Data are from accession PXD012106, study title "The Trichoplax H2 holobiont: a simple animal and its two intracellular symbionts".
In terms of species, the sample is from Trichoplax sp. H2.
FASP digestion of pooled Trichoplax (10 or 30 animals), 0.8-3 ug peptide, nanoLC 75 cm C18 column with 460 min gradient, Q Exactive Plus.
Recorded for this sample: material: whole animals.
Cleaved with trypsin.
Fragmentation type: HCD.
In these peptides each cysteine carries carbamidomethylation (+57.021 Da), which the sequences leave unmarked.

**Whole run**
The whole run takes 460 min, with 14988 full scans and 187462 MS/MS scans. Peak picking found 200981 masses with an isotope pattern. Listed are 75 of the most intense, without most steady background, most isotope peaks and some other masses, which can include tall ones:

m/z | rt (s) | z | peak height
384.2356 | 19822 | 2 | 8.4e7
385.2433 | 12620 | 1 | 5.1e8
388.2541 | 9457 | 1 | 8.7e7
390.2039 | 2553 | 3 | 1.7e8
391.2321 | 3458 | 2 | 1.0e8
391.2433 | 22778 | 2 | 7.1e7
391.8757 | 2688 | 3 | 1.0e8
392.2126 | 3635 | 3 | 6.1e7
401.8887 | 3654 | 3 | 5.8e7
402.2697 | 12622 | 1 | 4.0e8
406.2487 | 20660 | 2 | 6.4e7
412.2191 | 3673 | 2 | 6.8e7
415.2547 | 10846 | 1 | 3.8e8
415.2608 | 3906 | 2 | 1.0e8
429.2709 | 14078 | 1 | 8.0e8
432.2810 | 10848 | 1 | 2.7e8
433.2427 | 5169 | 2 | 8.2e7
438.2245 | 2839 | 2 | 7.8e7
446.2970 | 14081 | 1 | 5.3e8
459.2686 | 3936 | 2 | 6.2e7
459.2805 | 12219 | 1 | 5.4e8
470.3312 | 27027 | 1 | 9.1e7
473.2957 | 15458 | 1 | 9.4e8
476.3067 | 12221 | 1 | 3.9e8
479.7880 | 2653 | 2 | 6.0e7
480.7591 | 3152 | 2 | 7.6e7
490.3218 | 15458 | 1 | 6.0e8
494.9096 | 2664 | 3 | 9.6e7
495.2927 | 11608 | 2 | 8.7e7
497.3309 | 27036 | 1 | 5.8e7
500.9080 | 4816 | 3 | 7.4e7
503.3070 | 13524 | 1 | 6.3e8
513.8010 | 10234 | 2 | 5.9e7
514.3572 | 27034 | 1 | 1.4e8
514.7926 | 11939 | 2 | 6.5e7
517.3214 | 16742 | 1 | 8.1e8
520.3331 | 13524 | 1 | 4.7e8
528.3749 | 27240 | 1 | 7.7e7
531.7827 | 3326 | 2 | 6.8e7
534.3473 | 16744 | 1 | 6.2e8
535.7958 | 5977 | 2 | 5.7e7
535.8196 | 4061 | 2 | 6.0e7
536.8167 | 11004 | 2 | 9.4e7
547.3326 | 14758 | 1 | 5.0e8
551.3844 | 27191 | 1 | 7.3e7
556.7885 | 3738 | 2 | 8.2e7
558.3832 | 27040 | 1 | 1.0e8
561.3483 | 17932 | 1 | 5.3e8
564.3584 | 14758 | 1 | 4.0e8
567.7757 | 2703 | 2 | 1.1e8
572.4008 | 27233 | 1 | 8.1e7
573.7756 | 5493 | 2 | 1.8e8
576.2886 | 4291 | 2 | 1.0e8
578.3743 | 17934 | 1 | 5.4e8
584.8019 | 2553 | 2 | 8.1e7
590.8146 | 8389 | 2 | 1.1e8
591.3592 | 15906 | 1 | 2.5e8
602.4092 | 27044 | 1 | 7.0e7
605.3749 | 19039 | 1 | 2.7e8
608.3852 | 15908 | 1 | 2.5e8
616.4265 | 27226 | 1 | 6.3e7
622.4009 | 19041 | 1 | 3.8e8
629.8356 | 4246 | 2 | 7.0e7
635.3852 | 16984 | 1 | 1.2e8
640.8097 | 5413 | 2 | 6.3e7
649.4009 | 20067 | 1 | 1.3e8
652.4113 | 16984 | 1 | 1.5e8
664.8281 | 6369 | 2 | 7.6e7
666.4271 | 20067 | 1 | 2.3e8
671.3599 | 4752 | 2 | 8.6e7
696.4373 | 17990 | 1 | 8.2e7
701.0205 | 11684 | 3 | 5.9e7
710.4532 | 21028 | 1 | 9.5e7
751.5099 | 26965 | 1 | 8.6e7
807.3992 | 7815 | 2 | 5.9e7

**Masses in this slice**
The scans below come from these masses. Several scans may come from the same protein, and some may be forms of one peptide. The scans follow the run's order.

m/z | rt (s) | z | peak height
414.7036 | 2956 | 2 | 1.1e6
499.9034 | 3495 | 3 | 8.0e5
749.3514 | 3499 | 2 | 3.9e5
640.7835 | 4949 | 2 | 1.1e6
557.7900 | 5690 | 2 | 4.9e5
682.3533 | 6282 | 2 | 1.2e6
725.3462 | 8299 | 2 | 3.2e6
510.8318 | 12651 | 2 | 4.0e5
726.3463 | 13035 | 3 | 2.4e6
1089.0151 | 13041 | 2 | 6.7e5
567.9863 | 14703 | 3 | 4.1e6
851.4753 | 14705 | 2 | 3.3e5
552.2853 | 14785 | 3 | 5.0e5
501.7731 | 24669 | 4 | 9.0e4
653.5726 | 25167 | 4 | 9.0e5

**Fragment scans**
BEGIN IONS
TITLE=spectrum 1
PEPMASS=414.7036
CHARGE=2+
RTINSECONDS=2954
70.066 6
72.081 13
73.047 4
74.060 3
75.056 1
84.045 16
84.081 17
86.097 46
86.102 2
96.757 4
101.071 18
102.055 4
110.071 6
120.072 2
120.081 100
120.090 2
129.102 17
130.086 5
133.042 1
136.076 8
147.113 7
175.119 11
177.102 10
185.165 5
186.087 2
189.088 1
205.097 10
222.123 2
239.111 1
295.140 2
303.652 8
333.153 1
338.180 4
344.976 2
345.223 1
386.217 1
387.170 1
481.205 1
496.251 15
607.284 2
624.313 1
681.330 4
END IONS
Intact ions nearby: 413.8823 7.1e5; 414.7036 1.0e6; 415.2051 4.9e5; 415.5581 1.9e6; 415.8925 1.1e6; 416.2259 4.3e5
Fragment ions: 74.060 (immonium T); 84.045 (immonium Q-NH3); 101.071 (immonium Q); 120.081 (immonium F); 136.076 (immonium Y); 175.119 (y1); 177.102 (a2); 186.087 (int(GQ)); 205.097 (b2); 303.652 (y5-H2O(2+)); 333.153 (b3); 338.180 (y2); 496.251 (y4); 607.284 (y5-NH3); 624.313 (y5); 681.330 (y6)
Proposed peptide: FGQGTYR (99%)

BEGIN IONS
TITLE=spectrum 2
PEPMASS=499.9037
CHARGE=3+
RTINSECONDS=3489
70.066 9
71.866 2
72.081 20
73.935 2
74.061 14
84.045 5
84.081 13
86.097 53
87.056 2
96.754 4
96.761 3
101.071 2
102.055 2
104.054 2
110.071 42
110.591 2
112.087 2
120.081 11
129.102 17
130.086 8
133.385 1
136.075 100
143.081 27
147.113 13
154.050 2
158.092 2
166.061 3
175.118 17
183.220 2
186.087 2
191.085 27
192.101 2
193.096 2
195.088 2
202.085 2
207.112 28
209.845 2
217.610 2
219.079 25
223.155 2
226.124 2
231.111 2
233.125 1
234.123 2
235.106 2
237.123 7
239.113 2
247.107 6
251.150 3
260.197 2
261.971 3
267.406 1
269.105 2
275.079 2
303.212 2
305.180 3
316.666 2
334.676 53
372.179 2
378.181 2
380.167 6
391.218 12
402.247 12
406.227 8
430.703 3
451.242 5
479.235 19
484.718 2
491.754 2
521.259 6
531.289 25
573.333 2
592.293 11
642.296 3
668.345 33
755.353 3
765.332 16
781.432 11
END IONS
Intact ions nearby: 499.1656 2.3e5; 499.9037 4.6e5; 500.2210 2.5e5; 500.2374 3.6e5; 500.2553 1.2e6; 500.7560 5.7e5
Fragment ions: 72.081 (immonium V); 74.061 (y1(2+)); 84.045 (immonium Q-NH3); 84.081 (immonium K-NH3); 101.071 (immonium Q); 110.071 (immonium H); 129.102 (y1-H2O); 130.086 (y1-NH3); 136.075 (immonium Y); 147.113 (y1); 195.088 (b2); 305.180 (y3); 372.179 (b7(2+)); 378.181 (y7(2+)); 380.167 (b4); 406.227 (y4); 451.242 (a5); 479.235 (b5); 521.259 (y5); 592.293 (y6); 642.296 (b6); 755.353 (y7)
Proposed peptide: HGQGVYTYADTGTK (99%)
Apparently also in the isolation window: SMIHELNR (2+, m/z 500.26): 175.118 (y1); 219.079 (b2); 402.247 (y3); 531.289 (y4); 668.345 (y5); 781.432 (y6)

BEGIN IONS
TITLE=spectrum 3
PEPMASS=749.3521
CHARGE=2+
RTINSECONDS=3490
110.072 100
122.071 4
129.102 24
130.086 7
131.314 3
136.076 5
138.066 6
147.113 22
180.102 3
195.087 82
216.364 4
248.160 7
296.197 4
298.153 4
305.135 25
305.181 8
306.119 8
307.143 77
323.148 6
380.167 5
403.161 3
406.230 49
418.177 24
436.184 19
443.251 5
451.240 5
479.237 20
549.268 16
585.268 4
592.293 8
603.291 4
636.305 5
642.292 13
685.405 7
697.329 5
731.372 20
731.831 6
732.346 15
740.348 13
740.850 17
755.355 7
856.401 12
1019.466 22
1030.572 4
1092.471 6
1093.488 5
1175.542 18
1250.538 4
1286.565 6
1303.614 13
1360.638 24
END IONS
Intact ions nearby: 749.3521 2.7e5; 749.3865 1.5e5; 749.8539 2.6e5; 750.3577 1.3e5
The same neutral mass as scan 2, at another charge and at about the same time. Shared peaks include that scan's b4, b5, b6, y1, y3, y4, y6 and y7.
Fragment ions: 110.072 (immonium H); 129.102 (y1-H2O); 130.086 (y1-NH3); 136.076 (immonium Y); 147.113 (y1); 195.087 (b2); 248.160 (y2); 305.135 (b3-H2O); 305.181 (y3); 306.119 (b3-NH3); 323.148 (b3); 380.167 (b4); 406.230 (y4); 451.240 (a5); 479.237 (b5); 592.293 (y6); 642.292 (b6); 740.348 (parent-H2O(2+)); 740.850 (parent-H2O(2+) isotope); 755.355 (y7); 856.401 (y8); 1019.466 (y9); 1092.471 (b10); 1175.542 (y11); 1250.538 (b12); 1303.614 (y12); 1360.638 (y13)
Proposed peptide: HGQGVYTYADTGTK (99%)

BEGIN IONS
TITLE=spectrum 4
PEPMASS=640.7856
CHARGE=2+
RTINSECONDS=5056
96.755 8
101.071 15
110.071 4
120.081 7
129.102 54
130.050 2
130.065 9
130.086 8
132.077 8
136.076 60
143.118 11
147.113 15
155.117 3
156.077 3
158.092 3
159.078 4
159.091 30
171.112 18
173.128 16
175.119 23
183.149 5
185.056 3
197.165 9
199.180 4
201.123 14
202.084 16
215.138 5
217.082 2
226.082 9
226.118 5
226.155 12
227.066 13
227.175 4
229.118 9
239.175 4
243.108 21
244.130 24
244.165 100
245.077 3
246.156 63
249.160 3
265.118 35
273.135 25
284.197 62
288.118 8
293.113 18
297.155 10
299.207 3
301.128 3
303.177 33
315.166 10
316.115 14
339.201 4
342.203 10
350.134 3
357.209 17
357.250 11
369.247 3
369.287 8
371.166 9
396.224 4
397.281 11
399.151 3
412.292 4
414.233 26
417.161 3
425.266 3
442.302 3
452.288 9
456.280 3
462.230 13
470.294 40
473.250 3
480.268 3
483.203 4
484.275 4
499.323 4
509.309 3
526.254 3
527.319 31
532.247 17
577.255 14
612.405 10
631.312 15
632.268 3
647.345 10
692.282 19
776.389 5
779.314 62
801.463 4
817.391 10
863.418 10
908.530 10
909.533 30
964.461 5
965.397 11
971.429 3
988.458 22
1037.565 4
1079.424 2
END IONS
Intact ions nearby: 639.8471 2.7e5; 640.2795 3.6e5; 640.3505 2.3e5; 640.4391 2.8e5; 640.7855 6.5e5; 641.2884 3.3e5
Fragment ions: 101.071 (immonium Q); 136.076 (immonium Y); 158.092 (y1-NH3); 159.091 (immonium W); 175.119 (y1); 265.118 (a2); 293.113 (b2); 303.177 (y2); 350.134 (b3); 532.247 (y4); 631.312 (y5); 632.268 (parent-NH3(2+)); 817.391 (y6); 971.429 (y8-NH3); 988.458 (y8)
Proposed peptide: YEGNWVNDQR (95%)
Apparently also in the isolation window: LSNWSDDTDAR (2+, m/z 640.28): 201.123 (b2); 246.156 (y2); 315.166 (b3); 462.230 (y4); 577.255 (y5); 692.282 (y6); 779.314 (y7); 965.397 (y8)

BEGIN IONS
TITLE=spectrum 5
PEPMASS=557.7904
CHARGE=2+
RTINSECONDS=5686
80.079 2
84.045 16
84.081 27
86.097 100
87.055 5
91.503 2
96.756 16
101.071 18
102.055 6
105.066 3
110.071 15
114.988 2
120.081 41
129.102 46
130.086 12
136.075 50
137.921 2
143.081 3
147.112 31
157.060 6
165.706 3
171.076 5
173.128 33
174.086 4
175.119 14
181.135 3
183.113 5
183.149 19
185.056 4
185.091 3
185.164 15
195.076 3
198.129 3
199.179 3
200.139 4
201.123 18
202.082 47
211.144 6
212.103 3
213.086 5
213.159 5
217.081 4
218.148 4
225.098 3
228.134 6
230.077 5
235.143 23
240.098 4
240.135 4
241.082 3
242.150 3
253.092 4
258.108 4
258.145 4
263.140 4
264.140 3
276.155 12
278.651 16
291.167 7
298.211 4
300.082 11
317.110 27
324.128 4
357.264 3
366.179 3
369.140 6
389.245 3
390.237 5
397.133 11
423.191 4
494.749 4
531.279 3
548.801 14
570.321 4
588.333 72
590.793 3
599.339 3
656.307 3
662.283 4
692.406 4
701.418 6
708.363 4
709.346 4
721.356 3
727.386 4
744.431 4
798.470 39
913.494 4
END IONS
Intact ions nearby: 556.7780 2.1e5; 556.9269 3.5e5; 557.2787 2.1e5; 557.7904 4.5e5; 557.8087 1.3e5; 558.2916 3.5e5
Fragment ions: 84.081 (immonium K-NH3); 86.097 (immonium L/I); 87.055 (immonium N); 129.102 (y1-H2O); 130.086 (y1-NH3); 147.112 (y1); 174.086 (a2); 185.056 (b2-NH3); 202.082 (b2); 240.135 (int(TVG-H2O)); 258.145 (int(TVG)); 291.167 (y3); 300.082 (b3-NH3); 317.110 (b3); 390.237 (y4); 397.133 (b4-NH3); 570.321 (y6-H2O); 588.333 (y6); 701.418 (y7); 798.470 (y8); 913.494 (y9)
Proposed peptide: SNDPIPTVGSK (99%)

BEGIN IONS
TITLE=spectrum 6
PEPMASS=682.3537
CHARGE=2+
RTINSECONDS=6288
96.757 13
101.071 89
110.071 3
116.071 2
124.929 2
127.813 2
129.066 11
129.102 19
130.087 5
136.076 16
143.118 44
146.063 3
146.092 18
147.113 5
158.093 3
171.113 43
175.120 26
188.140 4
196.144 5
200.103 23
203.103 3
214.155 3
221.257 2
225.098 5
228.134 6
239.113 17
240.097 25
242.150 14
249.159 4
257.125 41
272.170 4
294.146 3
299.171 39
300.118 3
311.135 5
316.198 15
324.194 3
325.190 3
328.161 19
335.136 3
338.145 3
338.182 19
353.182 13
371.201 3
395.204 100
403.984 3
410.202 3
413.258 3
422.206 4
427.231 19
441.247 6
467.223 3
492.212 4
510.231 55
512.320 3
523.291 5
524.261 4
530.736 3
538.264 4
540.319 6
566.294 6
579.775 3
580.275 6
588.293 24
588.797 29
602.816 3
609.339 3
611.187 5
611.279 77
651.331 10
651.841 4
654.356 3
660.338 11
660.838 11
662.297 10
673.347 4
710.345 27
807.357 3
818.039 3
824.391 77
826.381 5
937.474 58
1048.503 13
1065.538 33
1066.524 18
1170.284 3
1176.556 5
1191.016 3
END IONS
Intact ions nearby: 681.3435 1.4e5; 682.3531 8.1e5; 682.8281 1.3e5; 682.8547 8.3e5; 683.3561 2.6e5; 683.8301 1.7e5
Fragment ions: 101.071 (immonium Q); 136.076 (immonium Y); 143.118 (a2); 158.093 (y1-NH3); 171.113 (b2); 175.120 (y1); 200.103 (int(AQ)); 214.155 (int(QL-CO)); 228.134 (int(LN)); 242.150 (int(QL)); 257.125 (int(QQ)); 299.171 (b3); 328.161 (int(AQQ)); 338.182 (y2); 395.204 (y3); 410.202 (b4-NH3); 427.231 (b4); 441.247 (int(AQQL)); 510.231 (y4); 512.320 (a5); 523.291 (b5-NH3); 524.261 (y9-H2O(2+)); 540.319 (b5); 588.293 (y10-H2O(2+)); 588.797 (y10-H2O(2+) isotope); 611.279 (y5); 654.356 (b6); 673.347 (parent-H2O(2+)); 710.345 (y6); 807.357 (y7-NH3); 824.391 (y7); 937.474 (y8); 1048.503 (y9-NH3); 1065.538 (y9); 1176.556 (y10-NH3)
Proposed peptide: VAQQLNVTN[+0.9840]GYR (99%)

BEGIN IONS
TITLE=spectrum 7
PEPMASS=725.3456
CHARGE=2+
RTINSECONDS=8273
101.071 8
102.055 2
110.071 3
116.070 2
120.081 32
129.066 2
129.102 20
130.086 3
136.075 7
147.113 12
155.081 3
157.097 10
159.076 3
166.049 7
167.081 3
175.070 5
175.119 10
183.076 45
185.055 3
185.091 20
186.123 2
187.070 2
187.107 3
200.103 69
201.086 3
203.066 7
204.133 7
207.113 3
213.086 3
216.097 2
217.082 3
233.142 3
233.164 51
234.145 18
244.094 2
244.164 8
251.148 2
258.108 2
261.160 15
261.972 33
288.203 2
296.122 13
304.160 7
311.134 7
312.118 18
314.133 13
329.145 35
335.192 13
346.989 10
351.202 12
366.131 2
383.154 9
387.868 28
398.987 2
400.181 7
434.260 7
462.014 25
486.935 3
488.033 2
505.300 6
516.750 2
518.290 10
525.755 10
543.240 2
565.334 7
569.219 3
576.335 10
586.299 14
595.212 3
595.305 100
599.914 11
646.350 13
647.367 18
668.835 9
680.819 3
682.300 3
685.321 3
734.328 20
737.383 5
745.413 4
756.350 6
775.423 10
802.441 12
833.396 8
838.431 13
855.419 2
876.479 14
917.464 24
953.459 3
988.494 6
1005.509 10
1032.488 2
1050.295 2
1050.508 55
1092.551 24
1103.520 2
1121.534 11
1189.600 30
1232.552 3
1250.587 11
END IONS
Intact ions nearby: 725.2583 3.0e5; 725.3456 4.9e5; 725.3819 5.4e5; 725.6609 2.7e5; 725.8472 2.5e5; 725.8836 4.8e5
Fragment ions: 101.071 (immonium Q); 102.055 (immonium E); 120.081 (immonium F); 129.102 (y1-H2O); 130.086 (y1-NH3); 147.113 (y1); 183.076 (b2-NH3); 186.123 (y2-H2O); 187.107 (y2-NH3); 200.103 (b2); 204.133 (y2); 296.122 (int(PDT-H2O)); 311.134 (b3-H2O); 312.118 (b3-NH3); 314.133 (int(PDT)); 329.145 (b3); 351.202 (y3); 383.154 (b4-NH3); 400.181 (b4); 516.750 (y10-H2O(2+)); 525.755 (y10(2+)); 565.334 (y5); 680.819 (y13-H2O(2+)); 737.383 (y7); 838.431 (y8); 953.459 (y9); 1032.488 (y10-H2O); 1050.508 (y10); 1121.534 (y11); 1250.587 (y12)
Proposed peptide: AQEAPDTGDTIFGK (99%)
Apparently also in the isolation window: LFPSETQAAAVTSK (2+, m/z 725.38): 234.145 (y2); 261.160 (b2); 335.192 (y3); 434.260 (y4); 505.300 (y5); 576.335 (y6); 647.367 (y7); 876.479 (y9); 1092.551 (y11); 1189.600 (y12)

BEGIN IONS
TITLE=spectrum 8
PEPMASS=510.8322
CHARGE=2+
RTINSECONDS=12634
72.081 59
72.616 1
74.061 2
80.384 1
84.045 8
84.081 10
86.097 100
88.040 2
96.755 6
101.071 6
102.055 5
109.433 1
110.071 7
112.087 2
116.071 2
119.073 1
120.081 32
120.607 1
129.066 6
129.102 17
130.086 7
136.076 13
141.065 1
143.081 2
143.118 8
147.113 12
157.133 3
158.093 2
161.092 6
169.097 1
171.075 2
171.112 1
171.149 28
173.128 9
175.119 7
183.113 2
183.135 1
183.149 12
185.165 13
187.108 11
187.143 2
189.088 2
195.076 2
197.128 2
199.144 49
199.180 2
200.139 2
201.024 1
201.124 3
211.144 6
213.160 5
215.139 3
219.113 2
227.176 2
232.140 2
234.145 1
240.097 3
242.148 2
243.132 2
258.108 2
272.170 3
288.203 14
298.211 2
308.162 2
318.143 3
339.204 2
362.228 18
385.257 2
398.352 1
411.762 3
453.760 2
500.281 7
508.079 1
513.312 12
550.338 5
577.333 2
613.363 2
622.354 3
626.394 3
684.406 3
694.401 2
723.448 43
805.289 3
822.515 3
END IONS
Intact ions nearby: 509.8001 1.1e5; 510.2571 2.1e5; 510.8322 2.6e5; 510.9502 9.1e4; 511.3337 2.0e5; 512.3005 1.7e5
Fragment ions: 72.081 (immonium V); 84.045 (immonium Q-NH3); 86.097 (immonium L/I); 101.071 (immonium Q); 112.087 (immonium R-NH3); 158.093 (y1-NH3); 171.149 (a2); 175.119 (y1); 183.149 (int(PI-CO)); 197.128 (int(VP)); 199.144 (b2); 211.144 (int(PI)); 242.148 (int(IQ)); 272.170 (y2); 298.211 (b3); 339.204 (int(PIQ)); 362.228 (y6(2+)); 385.257 (y3); 411.762 (y7(2+)); 513.312 (y4); 626.394 (y5); 723.448 (y6); 822.515 (y7)
Proposed peptide: VVVPIQLPR (99%)

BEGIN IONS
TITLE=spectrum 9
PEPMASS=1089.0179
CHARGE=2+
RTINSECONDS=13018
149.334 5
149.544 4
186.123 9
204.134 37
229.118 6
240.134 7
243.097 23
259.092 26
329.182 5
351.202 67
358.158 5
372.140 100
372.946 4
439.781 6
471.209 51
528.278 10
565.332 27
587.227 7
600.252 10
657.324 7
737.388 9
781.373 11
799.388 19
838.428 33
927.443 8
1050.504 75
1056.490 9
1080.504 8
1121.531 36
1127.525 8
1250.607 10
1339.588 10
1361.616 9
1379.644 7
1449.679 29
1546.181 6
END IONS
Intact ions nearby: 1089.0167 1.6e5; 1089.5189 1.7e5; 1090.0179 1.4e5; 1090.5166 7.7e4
Relative to scan 7, the neutral mass is about 727.34 Da heavier. The peaks in common include scan 7's y2, y3, y5, y7, y8, y10, y11 and y12. Moved by the same mass: that scan's b2 to 927.443 (b8 here), b3 to 1056.490 (b9 here), b4 to 1127.525 (b10 here).
Fragment ions: 186.123 (y2-H2O); 204.134 (y2); 229.118 (int(EV)); 243.097 (b2); 259.092 (int(EE)); 329.182 (int(EKA)); 351.202 (y3); 358.158 (int(EEV)); 372.140 (b3); 471.209 (b4); 565.332 (y5); 587.227 (int(PDTGDT)); 600.252 (b5); 737.388 (y7); 781.373 (b7-H2O); 799.388 (b7); 838.428 (y8); 927.443 (b8); 1050.504 (y10); 1056.490 (b9); 1080.504 (parent-NH3(2+)); 1121.531 (y11); 1127.525 (b10); 1250.607 (y12); 1339.588 (b12); 1361.616 (y13-NH3); 1449.679 (y14)
Proposed peptide: [+42.0106]-AEEVEKAQEAPDTGDTIFGK (99%)

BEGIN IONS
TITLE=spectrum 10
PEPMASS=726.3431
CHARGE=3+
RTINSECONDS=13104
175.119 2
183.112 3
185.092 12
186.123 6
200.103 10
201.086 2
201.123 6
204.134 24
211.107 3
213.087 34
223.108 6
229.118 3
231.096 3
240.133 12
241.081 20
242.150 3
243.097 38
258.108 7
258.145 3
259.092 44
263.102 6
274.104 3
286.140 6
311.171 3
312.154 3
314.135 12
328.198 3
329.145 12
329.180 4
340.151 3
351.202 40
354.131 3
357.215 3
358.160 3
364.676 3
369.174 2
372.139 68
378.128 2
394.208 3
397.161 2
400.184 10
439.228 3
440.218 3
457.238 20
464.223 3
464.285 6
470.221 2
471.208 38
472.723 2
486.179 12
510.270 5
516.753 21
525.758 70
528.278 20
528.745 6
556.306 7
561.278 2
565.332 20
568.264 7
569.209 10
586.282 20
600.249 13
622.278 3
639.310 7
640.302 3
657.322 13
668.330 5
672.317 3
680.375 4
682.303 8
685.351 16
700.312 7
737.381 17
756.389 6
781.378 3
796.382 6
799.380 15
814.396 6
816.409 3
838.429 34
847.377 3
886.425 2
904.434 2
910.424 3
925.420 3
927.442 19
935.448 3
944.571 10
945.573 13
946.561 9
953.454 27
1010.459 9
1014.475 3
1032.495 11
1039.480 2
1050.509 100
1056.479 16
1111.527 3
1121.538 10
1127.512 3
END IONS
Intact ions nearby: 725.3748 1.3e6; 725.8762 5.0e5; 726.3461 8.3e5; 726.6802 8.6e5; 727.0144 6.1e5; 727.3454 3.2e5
Same neutral mass as scan 9, in a different charge state. The peaks in common include that scan's b10, y2, y3, y5, y7, y8, y10 and y11.
Fragment ions: 185.092 (int(PD-CO)); 186.123 (y2-H2O); 200.103 (int(AQ)); 201.086 (int(EA)); 201.123 (int(EV-CO)); 204.134 (y2); 211.107 (int(EV-H2O)); 213.087 (int(PD)); 229.118 (int(EV)); 231.096 (int(EE-CO)); 240.133 (int(EK-H2O)); 241.081 (int(EE-H2O)); 243.097 (b2); 258.108 (int(QE)); 258.145 (int(EK)); 259.092 (int(EE)); 274.104 (int(DTG)); 311.171 (int(EKA-H2O)); 314.135 (int(PDT)); 328.198 (int(KAQ)); 329.145 (int(AQE)); 329.180 (int(EKA)); 340.151 (int(EEV-H2O)); 351.202 (y3); 354.131 (b3-H2O); 357.215 (int(VEK)); 358.160 (int(EEV)); 364.676 (b6(2+)); 372.139 (b3); 400.184 (int(AQEA)); 457.238 (int(EKAQ)); 464.223 (b8(2+)); 464.285 (y4); 471.208 (b4); 486.179 (int(PDTGD)); 516.753 (y10-H2O(2+)); 525.758 (y10(2+)); 528.745 (b9(2+)); 561.278 (y11(2+)); 565.332 (y5); 600.249 (b5); 737.381 (y7); 781.378 (b7-H2O); 799.380 (b7); 838.429 (y8); 927.442 (b8); 935.448 (y9-H2O); 953.454 (y9); 1032.495 (y19(2+)); 1050.509 (y10); 1056.479 (b9); 1121.538 (y11); 1127.512 (b10)
Proposed peptide: [+42.0106]-AEEVEKAQEAPDTGDTIFGK (99%)

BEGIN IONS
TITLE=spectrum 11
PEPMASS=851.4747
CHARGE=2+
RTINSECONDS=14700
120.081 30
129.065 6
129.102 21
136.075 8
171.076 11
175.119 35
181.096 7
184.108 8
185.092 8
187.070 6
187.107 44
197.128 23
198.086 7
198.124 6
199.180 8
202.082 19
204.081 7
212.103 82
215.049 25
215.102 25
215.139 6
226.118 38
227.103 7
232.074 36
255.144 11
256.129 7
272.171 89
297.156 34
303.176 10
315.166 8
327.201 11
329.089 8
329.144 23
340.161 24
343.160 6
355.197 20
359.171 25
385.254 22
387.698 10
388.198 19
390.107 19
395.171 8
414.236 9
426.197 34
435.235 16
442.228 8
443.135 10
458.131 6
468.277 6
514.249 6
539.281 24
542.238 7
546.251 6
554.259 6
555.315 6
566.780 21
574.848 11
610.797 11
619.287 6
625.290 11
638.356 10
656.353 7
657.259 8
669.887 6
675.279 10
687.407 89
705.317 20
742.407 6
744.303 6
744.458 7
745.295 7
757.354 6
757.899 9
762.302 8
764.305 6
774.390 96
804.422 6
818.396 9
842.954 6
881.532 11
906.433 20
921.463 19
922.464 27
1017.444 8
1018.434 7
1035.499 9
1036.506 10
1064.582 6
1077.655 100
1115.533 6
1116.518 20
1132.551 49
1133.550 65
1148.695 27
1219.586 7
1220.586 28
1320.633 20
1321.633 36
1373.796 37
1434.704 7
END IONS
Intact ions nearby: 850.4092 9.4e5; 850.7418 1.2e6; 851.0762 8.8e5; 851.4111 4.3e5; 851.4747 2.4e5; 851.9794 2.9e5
Fragment ions: 120.081 (immonium F); 175.119 (y1); 187.107 (a2); 215.102 (b2); 255.144 (y2-NH3); 272.171 (y2); 297.156 (int(PQA)); 329.144 (b3); 340.161 (int(NPQ)); 385.254 (y3); 426.197 (b4); 554.259 (b5); 574.848 (y10(2+)); 625.290 (b6); 687.407 (y12(2+)); 705.317 (b7-NH3); 842.954 (parent-NH3(2+)); 881.532 (y7); 1077.655 (y9); 1148.695 (y10); 1373.796 (y12)
Proposed peptide: DVNPQAPVHFLVIPR (99%)

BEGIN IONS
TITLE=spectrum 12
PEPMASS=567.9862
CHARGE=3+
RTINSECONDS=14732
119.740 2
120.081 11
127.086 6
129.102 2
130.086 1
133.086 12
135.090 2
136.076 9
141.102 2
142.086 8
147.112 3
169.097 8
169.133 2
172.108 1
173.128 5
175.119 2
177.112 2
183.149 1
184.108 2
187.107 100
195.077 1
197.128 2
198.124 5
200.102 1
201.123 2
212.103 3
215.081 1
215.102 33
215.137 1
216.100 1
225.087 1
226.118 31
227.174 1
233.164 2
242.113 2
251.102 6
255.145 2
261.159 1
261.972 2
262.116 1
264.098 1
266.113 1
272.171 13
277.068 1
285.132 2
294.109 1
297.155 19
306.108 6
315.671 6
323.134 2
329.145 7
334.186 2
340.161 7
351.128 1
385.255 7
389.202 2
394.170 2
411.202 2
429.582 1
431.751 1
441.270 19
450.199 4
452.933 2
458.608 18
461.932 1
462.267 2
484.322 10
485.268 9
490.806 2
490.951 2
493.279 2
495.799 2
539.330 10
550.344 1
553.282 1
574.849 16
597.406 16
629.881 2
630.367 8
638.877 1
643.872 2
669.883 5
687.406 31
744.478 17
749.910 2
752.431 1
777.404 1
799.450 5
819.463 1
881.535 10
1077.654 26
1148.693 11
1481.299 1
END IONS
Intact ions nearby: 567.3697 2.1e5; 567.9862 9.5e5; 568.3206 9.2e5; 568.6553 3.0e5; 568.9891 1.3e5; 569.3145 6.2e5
Same neutral mass as scan 11, in a different charge state. Shared peaks include scan 11's y1, y2, y3, y7, y9, y10, y10(2+) and y12(2+).
Fragment ions: 120.081 (immonium F); 141.102 (int(AP-CO)); 169.097 (int(AP)); 169.133 (int(PV-CO)); 172.108 (int(QA-CO)); 175.119 (y1); 184.108 (int(NP-CO)); 187.107 (a2); 197.128 (int(PV)); 198.124 (int(PQ-CO)); 200.102 (int(QA)); 212.103 (int(NP)); 215.102 (b2); 226.118 (int(PQ)); 233.164 (int(FL-CO)); 255.145 (y2-NH3); 261.159 (int(FL)); 272.171 (y2); 285.132 (int(HF)); 297.155 (int(PQA)); 329.145 (b3); 334.186 (int(PVH)); 340.161 (int(NPQ)); 385.255 (y3); 441.270 (y7(2+)); 458.608 (y12(3+)); 484.322 (y4); 490.806 (y8(2+)); 493.279 (int(PQAPV)); 539.330 (y9(2+)); 574.849 (y10(2+)); 597.406 (y5); 630.367 (y11-NH3(2+)); 638.877 (y11(2+)); 687.406 (y12(2+)); 744.478 (y6); 881.535 (y7); 1077.654 (y9); 1148.693 (y10)
Proposed peptide: DVNPQAPVHFLVIPR (99%)

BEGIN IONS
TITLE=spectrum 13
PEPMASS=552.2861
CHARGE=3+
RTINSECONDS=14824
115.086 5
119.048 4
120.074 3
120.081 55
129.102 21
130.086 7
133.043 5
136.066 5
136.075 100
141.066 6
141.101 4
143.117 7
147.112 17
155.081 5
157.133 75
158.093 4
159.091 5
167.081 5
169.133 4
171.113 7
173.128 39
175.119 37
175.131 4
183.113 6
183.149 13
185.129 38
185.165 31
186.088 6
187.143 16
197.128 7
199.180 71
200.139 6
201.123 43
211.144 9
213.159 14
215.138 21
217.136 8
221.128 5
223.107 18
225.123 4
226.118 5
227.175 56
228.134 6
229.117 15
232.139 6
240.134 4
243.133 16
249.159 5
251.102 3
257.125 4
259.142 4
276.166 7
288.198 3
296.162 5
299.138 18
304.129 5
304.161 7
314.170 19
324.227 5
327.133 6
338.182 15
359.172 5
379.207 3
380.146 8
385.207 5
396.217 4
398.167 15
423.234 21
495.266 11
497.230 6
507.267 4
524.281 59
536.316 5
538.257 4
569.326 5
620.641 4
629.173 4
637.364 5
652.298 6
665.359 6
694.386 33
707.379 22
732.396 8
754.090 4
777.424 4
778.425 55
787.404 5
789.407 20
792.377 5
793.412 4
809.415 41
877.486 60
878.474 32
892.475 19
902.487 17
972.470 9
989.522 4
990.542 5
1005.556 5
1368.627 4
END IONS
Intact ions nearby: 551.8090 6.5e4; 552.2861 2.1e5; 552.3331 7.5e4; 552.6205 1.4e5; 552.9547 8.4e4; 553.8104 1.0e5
Fragment ions: nothing assigned
Proposed peptide: no peptide assigned

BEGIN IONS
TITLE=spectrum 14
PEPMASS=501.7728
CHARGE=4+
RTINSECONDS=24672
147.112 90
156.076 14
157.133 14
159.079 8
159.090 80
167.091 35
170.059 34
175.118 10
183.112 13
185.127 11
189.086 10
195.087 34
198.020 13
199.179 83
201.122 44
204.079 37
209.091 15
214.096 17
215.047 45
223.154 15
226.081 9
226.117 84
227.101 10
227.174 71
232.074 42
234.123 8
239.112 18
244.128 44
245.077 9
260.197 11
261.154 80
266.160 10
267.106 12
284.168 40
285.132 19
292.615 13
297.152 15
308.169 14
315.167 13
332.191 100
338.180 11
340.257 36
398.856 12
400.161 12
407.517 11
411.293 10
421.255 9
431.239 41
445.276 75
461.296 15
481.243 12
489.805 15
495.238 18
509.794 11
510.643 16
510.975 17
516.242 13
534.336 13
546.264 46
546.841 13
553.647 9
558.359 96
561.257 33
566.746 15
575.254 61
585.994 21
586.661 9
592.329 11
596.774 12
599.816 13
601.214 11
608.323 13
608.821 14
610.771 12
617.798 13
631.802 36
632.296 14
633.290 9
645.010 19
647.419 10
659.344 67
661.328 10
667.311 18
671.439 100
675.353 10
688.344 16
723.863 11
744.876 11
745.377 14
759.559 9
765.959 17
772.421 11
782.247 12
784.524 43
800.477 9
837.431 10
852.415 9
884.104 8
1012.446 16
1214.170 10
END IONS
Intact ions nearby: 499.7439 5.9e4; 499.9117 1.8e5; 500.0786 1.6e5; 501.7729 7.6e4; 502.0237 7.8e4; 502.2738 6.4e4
Fragment ions: 147.112 (y1); 204.079 (a2); 232.074 (b2); 244.128 (y2-NH3); 261.154 (y2); 308.169 (int(LGH)); 315.167 (y3-NH3); 332.191 (y3); 340.257 (int(LLI)); 407.517 (b11(3+)); 411.293 (int(LIIA)); 421.255 (int(LLGH)); 445.276 (y4); 461.296 (y8(2+)); 489.805 (y9(2+)); 510.643 (y14(3+)); 510.975 (y14(3+) isotope); 553.647 (y15(3+)); 558.359 (y5); 610.771 (b11(2+)); 645.010 (y17(3+)); 667.311 (b12(2+)); 671.439 (y6); 723.863 (b13(2+)); 784.524 (y7)
Proposed peptide: ACNEHTSLLGHLLIIANK (99%)

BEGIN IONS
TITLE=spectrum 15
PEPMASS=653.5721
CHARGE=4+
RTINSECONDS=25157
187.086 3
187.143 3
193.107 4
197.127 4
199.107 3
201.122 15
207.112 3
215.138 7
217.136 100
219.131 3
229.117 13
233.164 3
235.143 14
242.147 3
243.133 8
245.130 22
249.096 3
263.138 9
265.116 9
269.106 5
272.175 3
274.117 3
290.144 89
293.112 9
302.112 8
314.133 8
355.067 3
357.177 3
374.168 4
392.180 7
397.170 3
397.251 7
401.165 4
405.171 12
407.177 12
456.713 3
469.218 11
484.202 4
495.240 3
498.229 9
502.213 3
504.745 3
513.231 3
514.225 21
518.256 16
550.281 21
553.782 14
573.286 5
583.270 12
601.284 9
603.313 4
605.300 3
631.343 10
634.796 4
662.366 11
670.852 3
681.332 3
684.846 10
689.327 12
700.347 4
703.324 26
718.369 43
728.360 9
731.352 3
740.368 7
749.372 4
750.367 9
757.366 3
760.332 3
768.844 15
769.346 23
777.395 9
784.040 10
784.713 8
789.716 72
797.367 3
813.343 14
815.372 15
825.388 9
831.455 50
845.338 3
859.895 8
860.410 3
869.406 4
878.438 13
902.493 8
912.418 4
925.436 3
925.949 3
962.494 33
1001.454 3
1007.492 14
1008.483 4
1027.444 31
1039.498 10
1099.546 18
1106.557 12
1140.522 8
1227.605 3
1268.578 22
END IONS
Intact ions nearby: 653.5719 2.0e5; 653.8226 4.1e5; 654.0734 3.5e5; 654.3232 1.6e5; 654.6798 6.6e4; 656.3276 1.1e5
Fragment ions: 397.251 (y3); 401.165 (b4); 484.202 (b5-H2O); 495.240 (y9-H2O(2+)); 502.213 (b5); 553.782 (y10(2+)); 573.286 (a6); 583.270 (b6-H2O); 601.284 (b6); 603.313 (y11(2+)); 662.366 (y6); 684.846 (y12(2+)); 700.347 (b7); 740.368 (y13-H2O(2+)); 749.372 (y13(2+)); 777.395 (y7); 797.367 (b8-H2O); 815.372 (b8); 878.438 (y8); 1001.454 (b9); 1007.492 (y9); 1106.557 (y10)
Proposed peptide: SPTDTVVDWIEYVVETDGAHHLK (90%)

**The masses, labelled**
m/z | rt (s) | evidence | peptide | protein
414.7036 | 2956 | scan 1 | FGQGTYR | Radial spoke head 1 homolog (B3RTM5)
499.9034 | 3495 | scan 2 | HGQGVYTYADTGTK | Radial spoke head 1 homolog (B3RTM5)
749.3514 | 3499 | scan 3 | HGQGVYTYADTGTK | Radial spoke head 1 homolog (B3RTM5)
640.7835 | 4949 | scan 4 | YEGNWVNDQR | Radial spoke head 1 homolog (B3RTM5)
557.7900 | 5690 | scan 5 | SNDPIPTVGSK | Transmembrane protein (B3S2Y1)
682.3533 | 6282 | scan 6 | VAQQLNVTN[+0.9840]GYR | HIT domain-containing protein (B3RU19)
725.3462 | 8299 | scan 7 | AQEAPDTGDTIFGK | HIT domain-containing protein (B3RU19)
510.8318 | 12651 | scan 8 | VVVPIQLPR | Transmembrane protein (B3S2Y1)
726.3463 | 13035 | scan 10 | [+42.0106]-AEEVEKAQEAPDTGDTIFGK | HIT domain-containing protein (B3RU19)
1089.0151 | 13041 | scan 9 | [+42.0106]-AEEVEKAQEAPDTGDTIFGK | HIT domain-containing protein (B3RU19)
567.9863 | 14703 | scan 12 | DVNPQAPVHFLVIPR | HIT domain-containing protein (B3RU19)
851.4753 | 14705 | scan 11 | DVNPQAPVHFLVIPR | HIT domain-containing protein (B3RU19)
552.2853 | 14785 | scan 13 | unknown | -
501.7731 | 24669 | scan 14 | ACNEHTSLLGHLLIIANK | HIT domain-containing protein (B3RU19)
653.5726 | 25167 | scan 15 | SPTDTVVDWIEYVVETDGAHHLK | UDP-glucuronosyltransferase (B3RST7)

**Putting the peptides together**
- Scans 1, 2, 3 and 4: 3 peptides of Radial spoke head 1 homolog (TRIADDRAFT_63914, B3RTM5, Trichoplax adhaerens). These scans cover residues 54-60, 90-99 and 123-136 of its 306 residues.
- Scans 5 and 8: 2 peptides of Transmembrane protein (TRIADDRAFT_58526, B3S2Y1, Trichoplax adhaerens). These scans cover residues 43-53 and 199-207 of its 605 residues.
- Scans 6, 7, 9, 10, 11, 12 and 14: 5 peptides of HIT domain-containing protein (TRIADDRAFT_35755, B3RU19, Trichoplax adhaerens). These scans cover residues 2-21, 43-57 and 66-95 of its 126 residues.